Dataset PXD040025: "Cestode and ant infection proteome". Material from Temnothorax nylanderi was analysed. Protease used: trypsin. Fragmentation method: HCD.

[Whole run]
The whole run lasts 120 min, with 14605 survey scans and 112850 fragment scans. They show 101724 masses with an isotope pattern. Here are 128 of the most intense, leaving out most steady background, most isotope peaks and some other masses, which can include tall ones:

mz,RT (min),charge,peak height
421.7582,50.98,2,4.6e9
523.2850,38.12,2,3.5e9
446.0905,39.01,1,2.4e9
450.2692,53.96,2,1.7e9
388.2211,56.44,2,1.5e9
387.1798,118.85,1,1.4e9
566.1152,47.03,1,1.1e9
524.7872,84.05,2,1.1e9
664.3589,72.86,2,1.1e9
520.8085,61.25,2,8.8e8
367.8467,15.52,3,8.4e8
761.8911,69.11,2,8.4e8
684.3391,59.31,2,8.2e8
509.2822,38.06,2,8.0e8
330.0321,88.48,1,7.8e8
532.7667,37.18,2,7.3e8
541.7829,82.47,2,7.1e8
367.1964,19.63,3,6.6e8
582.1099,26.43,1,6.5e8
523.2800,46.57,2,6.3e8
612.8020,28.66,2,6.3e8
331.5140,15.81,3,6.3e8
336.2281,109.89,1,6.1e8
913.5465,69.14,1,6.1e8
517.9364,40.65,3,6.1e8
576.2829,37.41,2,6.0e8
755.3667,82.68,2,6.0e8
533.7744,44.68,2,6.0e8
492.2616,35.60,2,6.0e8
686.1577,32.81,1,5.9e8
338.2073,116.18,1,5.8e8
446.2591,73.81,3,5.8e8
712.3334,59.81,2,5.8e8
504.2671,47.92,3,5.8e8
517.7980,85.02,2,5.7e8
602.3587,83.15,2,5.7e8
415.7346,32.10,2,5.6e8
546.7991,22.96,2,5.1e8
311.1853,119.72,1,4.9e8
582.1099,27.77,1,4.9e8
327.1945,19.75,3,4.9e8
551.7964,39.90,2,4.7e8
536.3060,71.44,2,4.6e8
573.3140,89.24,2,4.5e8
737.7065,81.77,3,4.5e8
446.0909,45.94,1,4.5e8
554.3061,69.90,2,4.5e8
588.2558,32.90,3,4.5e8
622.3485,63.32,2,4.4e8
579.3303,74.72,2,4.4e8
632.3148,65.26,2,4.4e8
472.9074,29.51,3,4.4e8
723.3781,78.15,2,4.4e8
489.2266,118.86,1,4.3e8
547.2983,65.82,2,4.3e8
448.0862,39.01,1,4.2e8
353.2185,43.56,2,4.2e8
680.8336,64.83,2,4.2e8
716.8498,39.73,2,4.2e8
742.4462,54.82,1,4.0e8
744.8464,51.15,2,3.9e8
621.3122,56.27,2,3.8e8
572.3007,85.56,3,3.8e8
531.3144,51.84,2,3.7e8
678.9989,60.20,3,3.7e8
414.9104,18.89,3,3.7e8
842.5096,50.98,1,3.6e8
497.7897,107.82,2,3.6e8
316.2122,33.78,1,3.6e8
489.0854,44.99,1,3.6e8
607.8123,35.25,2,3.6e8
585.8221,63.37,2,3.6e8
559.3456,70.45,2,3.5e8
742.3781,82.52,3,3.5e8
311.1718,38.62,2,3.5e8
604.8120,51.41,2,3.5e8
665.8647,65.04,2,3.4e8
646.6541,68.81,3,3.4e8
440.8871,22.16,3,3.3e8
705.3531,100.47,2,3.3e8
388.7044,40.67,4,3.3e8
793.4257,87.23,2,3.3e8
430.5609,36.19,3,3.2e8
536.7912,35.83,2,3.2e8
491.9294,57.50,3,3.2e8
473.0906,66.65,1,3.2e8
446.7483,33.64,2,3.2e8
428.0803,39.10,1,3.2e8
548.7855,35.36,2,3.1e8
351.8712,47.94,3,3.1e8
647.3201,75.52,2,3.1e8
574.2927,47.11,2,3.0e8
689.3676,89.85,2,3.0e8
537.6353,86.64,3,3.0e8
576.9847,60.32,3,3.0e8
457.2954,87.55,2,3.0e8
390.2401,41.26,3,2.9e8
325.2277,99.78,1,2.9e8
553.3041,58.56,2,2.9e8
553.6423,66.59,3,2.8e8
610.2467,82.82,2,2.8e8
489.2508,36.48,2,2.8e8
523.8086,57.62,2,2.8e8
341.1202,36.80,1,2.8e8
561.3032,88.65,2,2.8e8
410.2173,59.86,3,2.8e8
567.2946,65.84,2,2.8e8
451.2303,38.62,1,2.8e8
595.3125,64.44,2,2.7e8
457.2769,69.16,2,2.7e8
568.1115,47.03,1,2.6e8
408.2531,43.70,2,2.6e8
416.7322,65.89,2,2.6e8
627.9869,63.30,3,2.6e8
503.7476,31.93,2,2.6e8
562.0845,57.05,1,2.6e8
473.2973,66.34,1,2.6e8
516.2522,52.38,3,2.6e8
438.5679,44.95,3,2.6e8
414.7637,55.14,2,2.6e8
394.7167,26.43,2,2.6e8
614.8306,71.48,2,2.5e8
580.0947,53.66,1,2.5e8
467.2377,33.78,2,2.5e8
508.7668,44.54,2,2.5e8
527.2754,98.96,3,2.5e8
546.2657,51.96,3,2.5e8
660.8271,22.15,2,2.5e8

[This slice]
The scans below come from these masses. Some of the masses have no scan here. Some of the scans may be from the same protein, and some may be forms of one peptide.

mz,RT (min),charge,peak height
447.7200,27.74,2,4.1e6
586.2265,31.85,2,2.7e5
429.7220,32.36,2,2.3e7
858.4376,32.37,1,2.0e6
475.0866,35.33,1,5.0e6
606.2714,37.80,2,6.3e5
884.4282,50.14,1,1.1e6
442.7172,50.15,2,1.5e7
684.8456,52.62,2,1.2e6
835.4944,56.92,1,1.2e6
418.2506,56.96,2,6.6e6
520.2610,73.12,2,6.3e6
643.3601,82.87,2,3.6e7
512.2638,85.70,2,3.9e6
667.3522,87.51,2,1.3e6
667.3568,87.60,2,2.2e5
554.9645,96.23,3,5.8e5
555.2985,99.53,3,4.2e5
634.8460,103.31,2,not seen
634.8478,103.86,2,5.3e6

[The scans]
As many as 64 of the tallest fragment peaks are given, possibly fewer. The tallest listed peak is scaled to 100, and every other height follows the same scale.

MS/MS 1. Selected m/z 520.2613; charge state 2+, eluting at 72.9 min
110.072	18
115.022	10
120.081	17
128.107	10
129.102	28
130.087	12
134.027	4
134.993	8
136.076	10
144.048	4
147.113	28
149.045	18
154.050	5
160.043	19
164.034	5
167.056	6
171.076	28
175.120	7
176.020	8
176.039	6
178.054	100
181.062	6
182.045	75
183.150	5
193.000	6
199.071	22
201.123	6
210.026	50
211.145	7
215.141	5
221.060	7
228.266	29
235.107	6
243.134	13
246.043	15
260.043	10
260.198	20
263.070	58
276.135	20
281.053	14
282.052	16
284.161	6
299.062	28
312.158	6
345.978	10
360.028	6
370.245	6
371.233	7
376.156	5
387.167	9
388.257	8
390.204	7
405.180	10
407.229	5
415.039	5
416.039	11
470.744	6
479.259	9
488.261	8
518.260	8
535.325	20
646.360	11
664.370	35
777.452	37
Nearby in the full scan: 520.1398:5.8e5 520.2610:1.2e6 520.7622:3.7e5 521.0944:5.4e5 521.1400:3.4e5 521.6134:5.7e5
Marked peaks:
147.11  y(1) +K
260.20  y(2) +L
388.26  y(3) +Q
535.33  y(4) +F
664.37  y(5) +E
777.45  y(6) +I
263.07  b(2) +DM[+15.9949]
376.16  b(3) +I
129.10  y(1)-H2O
130.09  y(1)-NH3
370.25  y(3)-H2O
371.23  y(3)-NH3
646.36  y(5)-H2O
199.07  b(2)-CH4SO
312.16  b(3)-CH4SO
488.26  parent-CH4SO++
387.17  internal EFQ-H2O
390.20  internal IEF
405.18  internal EFQ
518.26  internal IEFQ
120.08  imm. F
Peptide call: DM[+15.9949]IEFQLK
Probability: 0.99
Protein: Endothelin-converting enzyme 1 (DBV15_08331, A0A4S2L4W0, Temnothorax longispinosus)

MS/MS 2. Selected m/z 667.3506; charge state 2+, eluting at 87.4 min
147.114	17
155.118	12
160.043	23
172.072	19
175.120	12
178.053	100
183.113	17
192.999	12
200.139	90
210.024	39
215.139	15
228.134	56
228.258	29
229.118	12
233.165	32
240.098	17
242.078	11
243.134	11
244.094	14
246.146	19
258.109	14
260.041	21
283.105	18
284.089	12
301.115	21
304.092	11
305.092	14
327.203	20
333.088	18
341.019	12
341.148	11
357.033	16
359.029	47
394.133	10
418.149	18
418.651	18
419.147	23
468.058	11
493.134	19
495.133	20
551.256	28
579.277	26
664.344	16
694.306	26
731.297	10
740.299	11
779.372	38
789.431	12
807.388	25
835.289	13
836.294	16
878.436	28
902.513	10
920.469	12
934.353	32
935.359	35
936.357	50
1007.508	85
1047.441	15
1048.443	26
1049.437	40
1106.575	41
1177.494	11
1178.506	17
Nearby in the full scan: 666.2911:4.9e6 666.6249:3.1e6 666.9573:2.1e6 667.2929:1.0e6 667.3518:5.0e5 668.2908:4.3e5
Marked peaks:
175.12  y(1) +R
579.28  y(5)
694.31  y(6) +D
807.39  y(7) +L
920.47  y(8) +L
1007.51  y(9) +S
1106.58  y(10) +V
228.13  b(2) +NL
327.20  b(3) +V
200.14  a(2)
Peptide call: NLVSLLDETSSR
Probability: 0.99
Protein: Endothelin-converting enzyme 1 (DBV15_08331, A0A4S2L4W0, Temnothorax longispinosus)

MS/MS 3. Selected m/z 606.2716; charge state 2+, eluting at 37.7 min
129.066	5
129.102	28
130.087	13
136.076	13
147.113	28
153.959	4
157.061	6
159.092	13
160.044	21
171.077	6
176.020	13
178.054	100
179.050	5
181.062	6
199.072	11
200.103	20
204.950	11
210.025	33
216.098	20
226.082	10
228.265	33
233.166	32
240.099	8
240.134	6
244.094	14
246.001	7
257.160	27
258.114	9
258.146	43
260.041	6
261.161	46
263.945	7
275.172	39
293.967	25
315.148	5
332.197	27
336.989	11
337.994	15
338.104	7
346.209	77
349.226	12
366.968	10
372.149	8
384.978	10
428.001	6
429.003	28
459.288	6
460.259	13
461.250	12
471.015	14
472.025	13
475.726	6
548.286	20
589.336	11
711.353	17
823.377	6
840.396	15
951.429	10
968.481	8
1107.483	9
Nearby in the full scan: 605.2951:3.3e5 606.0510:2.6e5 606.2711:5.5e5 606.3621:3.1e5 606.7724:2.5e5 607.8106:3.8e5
Marked peaks:
147.11  y(1) +K
275.17  y(2) +Q
461.25  y(3) +W
548.29  y(4) +S
711.35  y(5) +Y
840.40  y(6) +E
244.09  b(2) +NE
372.15  b(3) +Q
129.10  y(1)-H2O
130.09  y(1)-NH3
257.16  y(2)-H2O
258.15  y(2)-NH3
823.38  y(6)-NH3
951.43  y(7)-NH3
475.73  y(7)-H2O++
226.08  b(2)-H2O
216.10  a(2)
136.08  imm. Y
159.09  imm. W
Peptide call: NEQEYSWQK
Probability: 0.99
Protein: Endothelin-converting enzyme 1 (DBV15_08331, A0A4S2L4W0, Temnothorax longispinosus)

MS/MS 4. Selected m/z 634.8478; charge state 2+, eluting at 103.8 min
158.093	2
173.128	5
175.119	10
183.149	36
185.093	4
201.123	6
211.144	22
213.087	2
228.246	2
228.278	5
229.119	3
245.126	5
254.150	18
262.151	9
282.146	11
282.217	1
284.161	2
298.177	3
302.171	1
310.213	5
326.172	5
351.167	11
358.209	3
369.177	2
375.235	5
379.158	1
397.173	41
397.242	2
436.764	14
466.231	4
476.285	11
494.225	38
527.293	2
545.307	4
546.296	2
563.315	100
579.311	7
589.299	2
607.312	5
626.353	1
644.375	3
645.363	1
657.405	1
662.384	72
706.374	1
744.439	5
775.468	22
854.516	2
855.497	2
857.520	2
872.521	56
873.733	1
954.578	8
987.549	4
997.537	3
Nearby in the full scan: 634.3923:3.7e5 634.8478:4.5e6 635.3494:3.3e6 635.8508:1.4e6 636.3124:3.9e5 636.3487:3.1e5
Marked peaks:
175.12  y(1) +R
262.15  y(2) +S
375.24  y(3) +L
476.29  y(4) +T
563.32  y(5) +S
662.38  y(6) +V
775.47  y(7) +L
872.52  y(8) +P
436.76  y(8)++
987.55  y(9) +D
282.15  b(3) +[-17.0265]-QGI
397.17  b(4) +D
494.23  b(5) +P
607.31  b(6) +L
706.37  b(7) +V
158.09  y(1)-NH3
245.13  y(2)-NH3
358.21  y(3)-NH3
545.31  y(5)-H2O
644.38  y(6)-H2O
645.36  y(6)-NH3
854.52  y(8)-H2O
855.50  y(8)-NH3
379.16  b(4)-H2O
589.30  b(6)-H2O
254.15  a(3)
369.18  a(4)
466.23  a(5)
579.31  a(6)
173.13  internal LS-CO
183.15  internal PL-CO
185.09  internal DP-CO
201.12  internal LS
211.14  internal PL
213.09  internal DP
229.12  internal ID
284.16  internal STL-H2O
302.17  internal STL
310.21  internal PLV
326.17  internal IDP
397.24  internal PLVS
Peptide call: [-17.0265]-QGIDPLVSTLSR
Probability: 0.99
Protein: Endothelin-converting enzyme 1 (DBV15_08331, A0A4S2L4W0, Temnothorax longispinosus)

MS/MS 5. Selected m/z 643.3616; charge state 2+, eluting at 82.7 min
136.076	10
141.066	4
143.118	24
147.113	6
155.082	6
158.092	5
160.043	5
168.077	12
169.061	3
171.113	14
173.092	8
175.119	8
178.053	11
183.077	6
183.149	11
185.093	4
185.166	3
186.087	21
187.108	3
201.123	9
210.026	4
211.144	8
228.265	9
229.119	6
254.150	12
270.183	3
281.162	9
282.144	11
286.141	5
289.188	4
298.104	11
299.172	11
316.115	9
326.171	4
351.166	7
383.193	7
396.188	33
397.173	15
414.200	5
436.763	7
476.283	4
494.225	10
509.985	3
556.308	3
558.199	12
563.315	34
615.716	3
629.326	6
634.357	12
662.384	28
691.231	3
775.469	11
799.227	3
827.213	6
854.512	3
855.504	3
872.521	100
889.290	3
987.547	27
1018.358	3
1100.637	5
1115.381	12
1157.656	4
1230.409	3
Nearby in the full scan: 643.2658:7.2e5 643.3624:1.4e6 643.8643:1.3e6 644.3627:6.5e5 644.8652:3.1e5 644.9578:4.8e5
Against scan 4, this peptide measures about 17.03 Da heavier. Recurring here: scan 4's y(1), y(4), y(5), y(6), y(7), y(8), y(8)++ and y(9). Moved by the same mass: that scan's b(3) to 299.17, b(4) to 414.20.
Marked peaks:
175.12  y(1) +R
476.28  y(4) +TLS
563.32  y(5) +S
662.38  y(6) +V
775.47  y(7) +L
872.52  y(8) +P
436.76  y(8)++
987.55  y(9) +D
1100.64  y(10) +I
1157.66  y(11) +G
186.09  b(2) +QG
299.17  b(3) +I
414.20  b(4) +D
854.51  y(8)-H2O
168.08  b(2)-H2O
169.06  b(2)-NH3
281.16  b(3)-H2O
282.14  b(3)-NH3
396.19  b(4)-H2O
397.17  b(4)-NH3
494.23  b(5)-NH3
158.09  a(2)
634.36  parent-H2O++
143.12  internal GI-CO
171.11  internal GI
183.15  internal PL-CO
187.11  internal VS
201.12  internal LS
211.14  internal PL
229.12  internal ID
286.14  internal GID
326.17  internal IDP
383.19  internal GIDP
Peptide call: QGIDPLVSTLSR
Probability: 0.99
Protein: Endothelin-converting enzyme 1 (DBV15_08331, A0A4S2L4W0, Temnothorax longispinosus)

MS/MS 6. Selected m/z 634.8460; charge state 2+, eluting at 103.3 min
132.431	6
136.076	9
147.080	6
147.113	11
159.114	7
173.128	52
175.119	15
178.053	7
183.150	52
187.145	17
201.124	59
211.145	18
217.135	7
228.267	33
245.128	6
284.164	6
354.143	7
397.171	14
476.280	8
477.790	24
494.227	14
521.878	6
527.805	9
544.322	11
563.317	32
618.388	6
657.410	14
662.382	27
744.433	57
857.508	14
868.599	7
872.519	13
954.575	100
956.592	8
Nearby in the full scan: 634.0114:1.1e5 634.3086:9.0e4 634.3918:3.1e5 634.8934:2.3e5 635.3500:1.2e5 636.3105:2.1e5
Same precursor as scan 4. Recurring here: that scan's b(4), b(5), y(1), y(4), y(5), y(6) and y(8).
Marked peaks:
175.12  y(1) +R
476.28  y(4) +TLS
563.32  y(5) +S
662.38  y(6) +V
872.52  y(8) +PL
397.17  b(4)
494.23  b(5) +P
245.13  y(2)-NH3
Peptide call: [-17.0265]-QGIDPLVSTLSR
Probability: 0.99
Protein: Endothelin-converting enzyme 1 (DBV15_08331, A0A4S2L4W0, Temnothorax longispinosus)

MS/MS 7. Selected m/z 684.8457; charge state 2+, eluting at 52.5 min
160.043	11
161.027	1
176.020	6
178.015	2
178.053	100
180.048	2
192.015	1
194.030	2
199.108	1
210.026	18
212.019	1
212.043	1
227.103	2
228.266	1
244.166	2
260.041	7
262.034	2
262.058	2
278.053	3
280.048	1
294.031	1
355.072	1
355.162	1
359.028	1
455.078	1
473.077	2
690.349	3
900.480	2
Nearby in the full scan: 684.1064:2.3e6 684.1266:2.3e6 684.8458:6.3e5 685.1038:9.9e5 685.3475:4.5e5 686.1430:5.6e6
Marked peaks:
244.17  y(2) +PK
690.35  y(6)
900.48  y(8) +PI
227.10  b(2) +PE
355.16  b(3) +Q
199.11  a(2)
Peptide call: PEQNPIPEGYPK
Probability: 0.80
Protein: Endothelin-converting enzyme 1 (DBV15_08331, A0A4S2L4W0, Temnothorax longispinosus), if the peptide is right

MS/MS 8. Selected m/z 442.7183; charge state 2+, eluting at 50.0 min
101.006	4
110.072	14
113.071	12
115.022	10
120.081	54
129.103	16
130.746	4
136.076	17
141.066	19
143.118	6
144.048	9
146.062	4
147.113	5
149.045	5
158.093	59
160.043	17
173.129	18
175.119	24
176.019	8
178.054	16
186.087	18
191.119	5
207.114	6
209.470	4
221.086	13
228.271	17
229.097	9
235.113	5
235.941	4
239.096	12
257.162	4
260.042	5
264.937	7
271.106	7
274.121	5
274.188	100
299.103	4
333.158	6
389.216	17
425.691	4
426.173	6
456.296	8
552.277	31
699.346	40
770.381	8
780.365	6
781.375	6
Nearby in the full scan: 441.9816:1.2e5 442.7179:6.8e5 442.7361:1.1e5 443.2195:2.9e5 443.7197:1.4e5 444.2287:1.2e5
Marked peaks:
175.12  y(1) +R
274.19  y(2) +V
389.22  y(3) +D
552.28  y(4) +Y
699.35  y(5) +F
770.38  y(6) +A
186.09  b(2) +NA
333.16  b(3) +F
257.16  y(2)-NH3
158.09  a(2)
120.08  imm. F
136.08  imm. Y
Peptide call: NAFYDVR
Probability: 0.99
Protein: Endothelin-converting enzyme 1 (DBV15_08331, A0A4S2L4W0, Temnothorax longispinosus)

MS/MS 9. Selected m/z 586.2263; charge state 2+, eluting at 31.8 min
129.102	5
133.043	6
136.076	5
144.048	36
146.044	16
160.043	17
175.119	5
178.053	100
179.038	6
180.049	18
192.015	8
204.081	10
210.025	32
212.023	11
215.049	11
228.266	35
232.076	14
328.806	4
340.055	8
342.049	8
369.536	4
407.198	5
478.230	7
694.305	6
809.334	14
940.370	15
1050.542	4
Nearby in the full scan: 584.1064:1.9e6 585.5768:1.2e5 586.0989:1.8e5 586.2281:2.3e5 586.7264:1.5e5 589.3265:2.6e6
Marked peaks:
407.20  y(3) +MEK
478.23  y(4) +A
694.31  y(6) +TD
809.33  y(7) +D
940.37  y(8) +M
232.08  b(2) +AC[+57.0215]
129.10  y(1)-H2O
204.08  a(2)
133.04  imm. C(cam)
Peptide call: AC[+57.0215]MDTDAMEK
Probability: 0.99
Protein: Endothelin-converting enzyme 1 (DBV15_08331, A0A4S2L4W0, Temnothorax longispinosus)

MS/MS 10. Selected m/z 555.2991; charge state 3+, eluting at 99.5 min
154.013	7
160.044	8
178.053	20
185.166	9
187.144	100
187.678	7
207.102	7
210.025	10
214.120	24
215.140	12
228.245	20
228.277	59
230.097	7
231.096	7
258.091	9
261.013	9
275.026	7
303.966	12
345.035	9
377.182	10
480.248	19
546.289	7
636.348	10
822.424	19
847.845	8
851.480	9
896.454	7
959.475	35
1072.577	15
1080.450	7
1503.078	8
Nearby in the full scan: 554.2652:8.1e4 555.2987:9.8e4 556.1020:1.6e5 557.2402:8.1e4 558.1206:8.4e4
Marked peaks:
636.35  y(5)
822.42  y(6) +W
959.48  y(7) +H
480.25  y(7)++
1072.58  y(8) +I
215.14  b(2) +TI
187.14  a(2)
214.12  internal VN
377.18  internal VNY
Peptide call: TIVNYIHWNFISR selected as M+1
Probability: 0.45
Other contenders: TIVNYIHWNFLSR selected as M+1, 0.45
Protein: Endothelin-converting enzyme 1 (DBV15_08331, A0A4S2L4W0, Temnothorax longispinosus)

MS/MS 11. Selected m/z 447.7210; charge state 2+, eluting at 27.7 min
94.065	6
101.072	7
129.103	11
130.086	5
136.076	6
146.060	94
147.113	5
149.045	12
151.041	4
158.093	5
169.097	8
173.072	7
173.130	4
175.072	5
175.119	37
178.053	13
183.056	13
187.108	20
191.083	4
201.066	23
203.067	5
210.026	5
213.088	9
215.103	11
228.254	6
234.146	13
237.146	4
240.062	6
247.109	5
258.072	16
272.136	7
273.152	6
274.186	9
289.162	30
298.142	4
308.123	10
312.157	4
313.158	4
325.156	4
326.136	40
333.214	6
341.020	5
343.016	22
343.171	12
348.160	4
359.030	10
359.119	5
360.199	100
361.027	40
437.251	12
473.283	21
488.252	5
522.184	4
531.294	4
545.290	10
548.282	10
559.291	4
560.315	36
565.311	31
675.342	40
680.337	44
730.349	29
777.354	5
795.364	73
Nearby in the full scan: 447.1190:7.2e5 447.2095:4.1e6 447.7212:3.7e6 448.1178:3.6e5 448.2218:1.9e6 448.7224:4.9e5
Marked peaks:
175.12  y(1) +R
274.19  y(2) +V
437.25  y(3) +Y
565.31  y(4) +Q
680.34  y(5) +D
795.36  y(6) +D
215.10  b(2) +VD
158.09  y(1)-NH3
548.28  y(4)-NH3
777.35  y(6)-H2O
187.11  a(2)
359.12  internal DDQ
522.18  internal DDQY
101.07  imm. Q
136.08  imm. Y
Peptide call: VDDQYVR
Probability: 0.99
Protein: Endothelin-converting enzyme 1 (DBV15_08331, A0A4S2L4W0, Temnothorax longispinosus)

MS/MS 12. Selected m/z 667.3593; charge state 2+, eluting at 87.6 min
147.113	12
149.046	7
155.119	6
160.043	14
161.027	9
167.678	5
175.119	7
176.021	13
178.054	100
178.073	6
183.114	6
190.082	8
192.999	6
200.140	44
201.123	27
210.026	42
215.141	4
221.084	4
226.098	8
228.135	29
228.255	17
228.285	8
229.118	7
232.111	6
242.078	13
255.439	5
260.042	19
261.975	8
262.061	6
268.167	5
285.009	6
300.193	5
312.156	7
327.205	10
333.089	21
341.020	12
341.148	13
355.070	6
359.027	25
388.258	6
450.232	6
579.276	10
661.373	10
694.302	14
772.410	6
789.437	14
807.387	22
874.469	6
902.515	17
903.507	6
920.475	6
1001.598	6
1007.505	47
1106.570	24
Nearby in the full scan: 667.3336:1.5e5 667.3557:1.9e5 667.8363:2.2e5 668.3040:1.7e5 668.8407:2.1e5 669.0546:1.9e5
Same precursor as scan 2 and at about the same time. The peaks in common include that scan's b(3), y(1), y(5), y(6), y(7), y(8), y(9) and y(10).
Marked peaks:
175.12  y(1) +R
450.23  y(4) +TSS
579.28  y(5) +E
694.30  y(6) +D
807.39  y(7) +L
920.48  y(8) +L
1007.51  y(9) +S
1106.57  y(10) +V
228.14  b(2) +NL
327.21  b(3) +V
200.14  a(2)
300.19  internal LVS
Peptide call: NLVSLLDETSSR
Probability: 0.90
Protein: Endothelin-converting enzyme 1 (DBV15_08331, A0A4S2L4W0, Temnothorax longispinosus)

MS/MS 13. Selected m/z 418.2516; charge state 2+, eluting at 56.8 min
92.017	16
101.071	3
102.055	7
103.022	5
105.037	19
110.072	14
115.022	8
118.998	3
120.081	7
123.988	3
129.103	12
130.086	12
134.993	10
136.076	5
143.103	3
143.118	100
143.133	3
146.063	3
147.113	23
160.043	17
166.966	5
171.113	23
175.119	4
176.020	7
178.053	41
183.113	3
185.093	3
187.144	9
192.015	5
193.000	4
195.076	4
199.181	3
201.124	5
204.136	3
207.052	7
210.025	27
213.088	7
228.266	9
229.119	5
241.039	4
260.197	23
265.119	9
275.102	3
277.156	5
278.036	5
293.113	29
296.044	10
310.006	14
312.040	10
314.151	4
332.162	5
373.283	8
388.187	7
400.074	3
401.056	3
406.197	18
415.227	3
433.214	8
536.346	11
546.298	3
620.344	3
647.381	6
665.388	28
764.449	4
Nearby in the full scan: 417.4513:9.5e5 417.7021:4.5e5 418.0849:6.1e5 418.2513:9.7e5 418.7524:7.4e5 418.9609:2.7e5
Marked peaks:
147.11  y(1) +K
260.20  y(2) +I
373.28  y(3) +L
536.35  y(4) +Y
665.39  y(5) +E
764.45  y(6) +V
171.11  b(2) +AV
129.10  y(1)-H2O
130.09  y(1)-NH3
647.38  y(5)-H2O
143.12  a(2)
388.19  internal EYL-H2O
406.20  internal EYL
102.06  imm. E
136.08  imm. Y
Peptide call: AVEYLIK
Probability: 0.99
Protein: Endothelin-converting enzyme 1 (DBV15_08331, A0A4S2L4W0, Temnothorax longispinosus)

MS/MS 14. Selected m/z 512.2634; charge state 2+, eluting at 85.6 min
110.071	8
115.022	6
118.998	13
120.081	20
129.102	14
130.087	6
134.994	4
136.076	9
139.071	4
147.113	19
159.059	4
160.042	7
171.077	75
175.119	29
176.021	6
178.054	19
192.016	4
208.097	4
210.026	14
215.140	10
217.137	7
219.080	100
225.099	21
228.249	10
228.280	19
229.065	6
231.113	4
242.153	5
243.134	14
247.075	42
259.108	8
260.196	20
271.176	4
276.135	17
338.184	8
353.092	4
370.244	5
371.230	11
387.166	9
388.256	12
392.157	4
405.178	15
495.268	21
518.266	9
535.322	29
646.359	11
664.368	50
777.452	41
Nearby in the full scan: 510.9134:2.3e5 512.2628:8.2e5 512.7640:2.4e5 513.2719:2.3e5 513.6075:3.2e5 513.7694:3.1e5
Relative to scan 1, the neutral mass is about 16.00 Da lighter. Recurring here: scan 1's y(1), y(2), y(3), y(4), y(5) and y(6). Shifted by that mass: that scan's b(2) to 247.08.
Marked peaks:
147.11  y(1) +K
260.20  y(2) +L
388.26  y(3) +Q
535.32  y(4) +F
664.37  y(5) +E
777.45  y(6) +I
247.08  b(2) +DM
129.10  y(1)-H2O
130.09  y(1)-NH3
370.24  y(3)-H2O
371.23  y(3)-NH3
646.36  y(5)-H2O
229.07  b(2)-H2O
219.08  a(2)
215.14  internal IE-CO
242.15  internal QL
243.13  internal IE
276.14  internal FQ
387.17  internal EFQ-H2O
405.18  internal EFQ
120.08  imm. F
Peptide call: DMIEFQLK
Probability: 0.99
Protein: Endothelin-converting enzyme 1 (DBV15_08331, A0A4S2L4W0, Temnothorax longispinosus)

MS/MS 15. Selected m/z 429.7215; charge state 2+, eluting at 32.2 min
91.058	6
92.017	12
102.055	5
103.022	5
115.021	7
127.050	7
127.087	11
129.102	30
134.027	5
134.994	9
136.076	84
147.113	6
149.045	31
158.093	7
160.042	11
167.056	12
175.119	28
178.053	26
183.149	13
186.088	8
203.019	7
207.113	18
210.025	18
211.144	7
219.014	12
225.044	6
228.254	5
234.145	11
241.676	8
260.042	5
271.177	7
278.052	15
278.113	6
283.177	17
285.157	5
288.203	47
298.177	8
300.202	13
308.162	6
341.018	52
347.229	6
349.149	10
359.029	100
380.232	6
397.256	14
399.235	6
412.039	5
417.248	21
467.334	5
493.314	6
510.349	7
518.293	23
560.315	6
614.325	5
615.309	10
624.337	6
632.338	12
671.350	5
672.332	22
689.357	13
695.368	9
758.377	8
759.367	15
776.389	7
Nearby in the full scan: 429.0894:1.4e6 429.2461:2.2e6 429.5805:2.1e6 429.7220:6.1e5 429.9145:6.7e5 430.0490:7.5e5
Marked peaks:
147.11  y(1) +K
234.15  y(2) +S
347.23  y(3) +I
624.34  y(5) +NY
695.37  y(6) +A
349.15  b(3) +YAN
129.10  y(1)-H2O
207.11  a(2)
136.08  imm. Y
Peptide call: YANYISK
Probability: 0.99
Protein: Endothelin-converting enzyme 1 (DBV15_08331, A0A4S2L4W0, Temnothorax longispinosus)

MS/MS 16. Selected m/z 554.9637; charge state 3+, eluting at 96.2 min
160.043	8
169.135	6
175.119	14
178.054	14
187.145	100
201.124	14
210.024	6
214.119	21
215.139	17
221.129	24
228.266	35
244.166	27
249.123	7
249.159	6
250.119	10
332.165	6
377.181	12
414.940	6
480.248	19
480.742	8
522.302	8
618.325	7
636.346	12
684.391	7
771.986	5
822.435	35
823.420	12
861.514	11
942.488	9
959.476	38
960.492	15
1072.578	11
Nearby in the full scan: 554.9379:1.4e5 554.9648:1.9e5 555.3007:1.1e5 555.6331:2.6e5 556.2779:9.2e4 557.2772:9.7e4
Marked peaks:
175.12  y(1) +R
522.30  y(4) +FIS
636.35  y(5) +N
822.44  y(6) +W
959.48  y(7) +H
480.25  y(7)++
1072.58  y(8) +I
618.33  y(9)++ +Y
215.14  b(2) +TI
187.15  a(2)
201.12  internal IS
214.12  internal VN
377.18  internal VNY
Peptide call: TIVNYIHWNFISR
Probability: 0.50
Other contenders: TIVNYIHWNFLSR, 0.50
Protein: Endothelin-converting enzyme 1 (DBV15_08331, A0A4S2L4W0, Temnothorax longispinosus)

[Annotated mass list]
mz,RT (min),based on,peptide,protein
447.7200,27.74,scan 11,VDDQYVR,Endothelin-converting enzyme 1 (A0A4S2L4W0)
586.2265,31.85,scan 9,AC[+57.0215]MDTDAMEK,Endothelin-converting enzyme 1 (A0A4S2L4W0)
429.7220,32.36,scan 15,YANYISK,Endothelin-converting enzyme 1 (A0A4S2L4W0)
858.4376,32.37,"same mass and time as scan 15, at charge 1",YANYISK,Endothelin-converting enzyme 1 (A0A4S2L4W0)
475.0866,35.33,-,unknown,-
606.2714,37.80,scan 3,NEQEYSWQK,Endothelin-converting enzyme 1 (A0A4S2L4W0)
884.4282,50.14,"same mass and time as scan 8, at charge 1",NAFYDVR,Endothelin-converting enzyme 1 (A0A4S2L4W0)
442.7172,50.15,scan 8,NAFYDVR,Endothelin-converting enzyme 1 (A0A4S2L4W0)
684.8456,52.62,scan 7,PEQNPIPEGYPK (uncertain),"Endothelin-converting enzyme 1 (A0A4S2L4W0), if the peptide is right"
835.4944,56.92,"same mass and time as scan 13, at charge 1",AVEYLIK,Endothelin-converting enzyme 1 (A0A4S2L4W0)
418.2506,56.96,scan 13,AVEYLIK,Endothelin-converting enzyme 1 (A0A4S2L4W0)
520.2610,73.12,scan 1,DM[+15.9949]IEFQLK,Endothelin-converting enzyme 1 (A0A4S2L4W0)
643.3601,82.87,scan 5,QGIDPLVSTLSR,Endothelin-converting enzyme 1 (A0A4S2L4W0)
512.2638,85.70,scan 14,DMIEFQLK,Endothelin-converting enzyme 1 (A0A4S2L4W0)
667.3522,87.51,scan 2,NLVSLLDETSSR,Endothelin-converting enzyme 1 (A0A4S2L4W0)
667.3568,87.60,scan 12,NLVSLLDETSSR,Endothelin-converting enzyme 1 (A0A4S2L4W0)
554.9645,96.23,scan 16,TIVNYIHWNFISR (I or L uncertain),Endothelin-converting enzyme 1 (A0A4S2L4W0)
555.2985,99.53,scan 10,TIVNYIHWNFISR selected as M+1 (I or L uncertain),Endothelin-converting enzyme 1 (A0A4S2L4W0)
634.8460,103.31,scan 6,[-17.0265]-QGIDPLVSTLSR,Endothelin-converting enzyme 1 (A0A4S2L4W0)
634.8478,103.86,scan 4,[-17.0265]-QGIDPLVSTLSR,Endothelin-converting enzyme 1 (A0A4S2L4W0)

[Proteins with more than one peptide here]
- Scans 1, 2, 3, 4, 5, 6, 8, 9, 10, 11, 12, 13, 14, 15 and 16: 10 peptides of Endothelin-converting enzyme 1 (DBV15_08331, A0A4S2L4W0, Temnothorax longispinosus). These scans cover residues 238-249, 263-271, 283-289, 326-335, 503-509, 533-540, 615-639, 708-714 and 945-951 of its 2453 residues. Scan 7 may belong here too.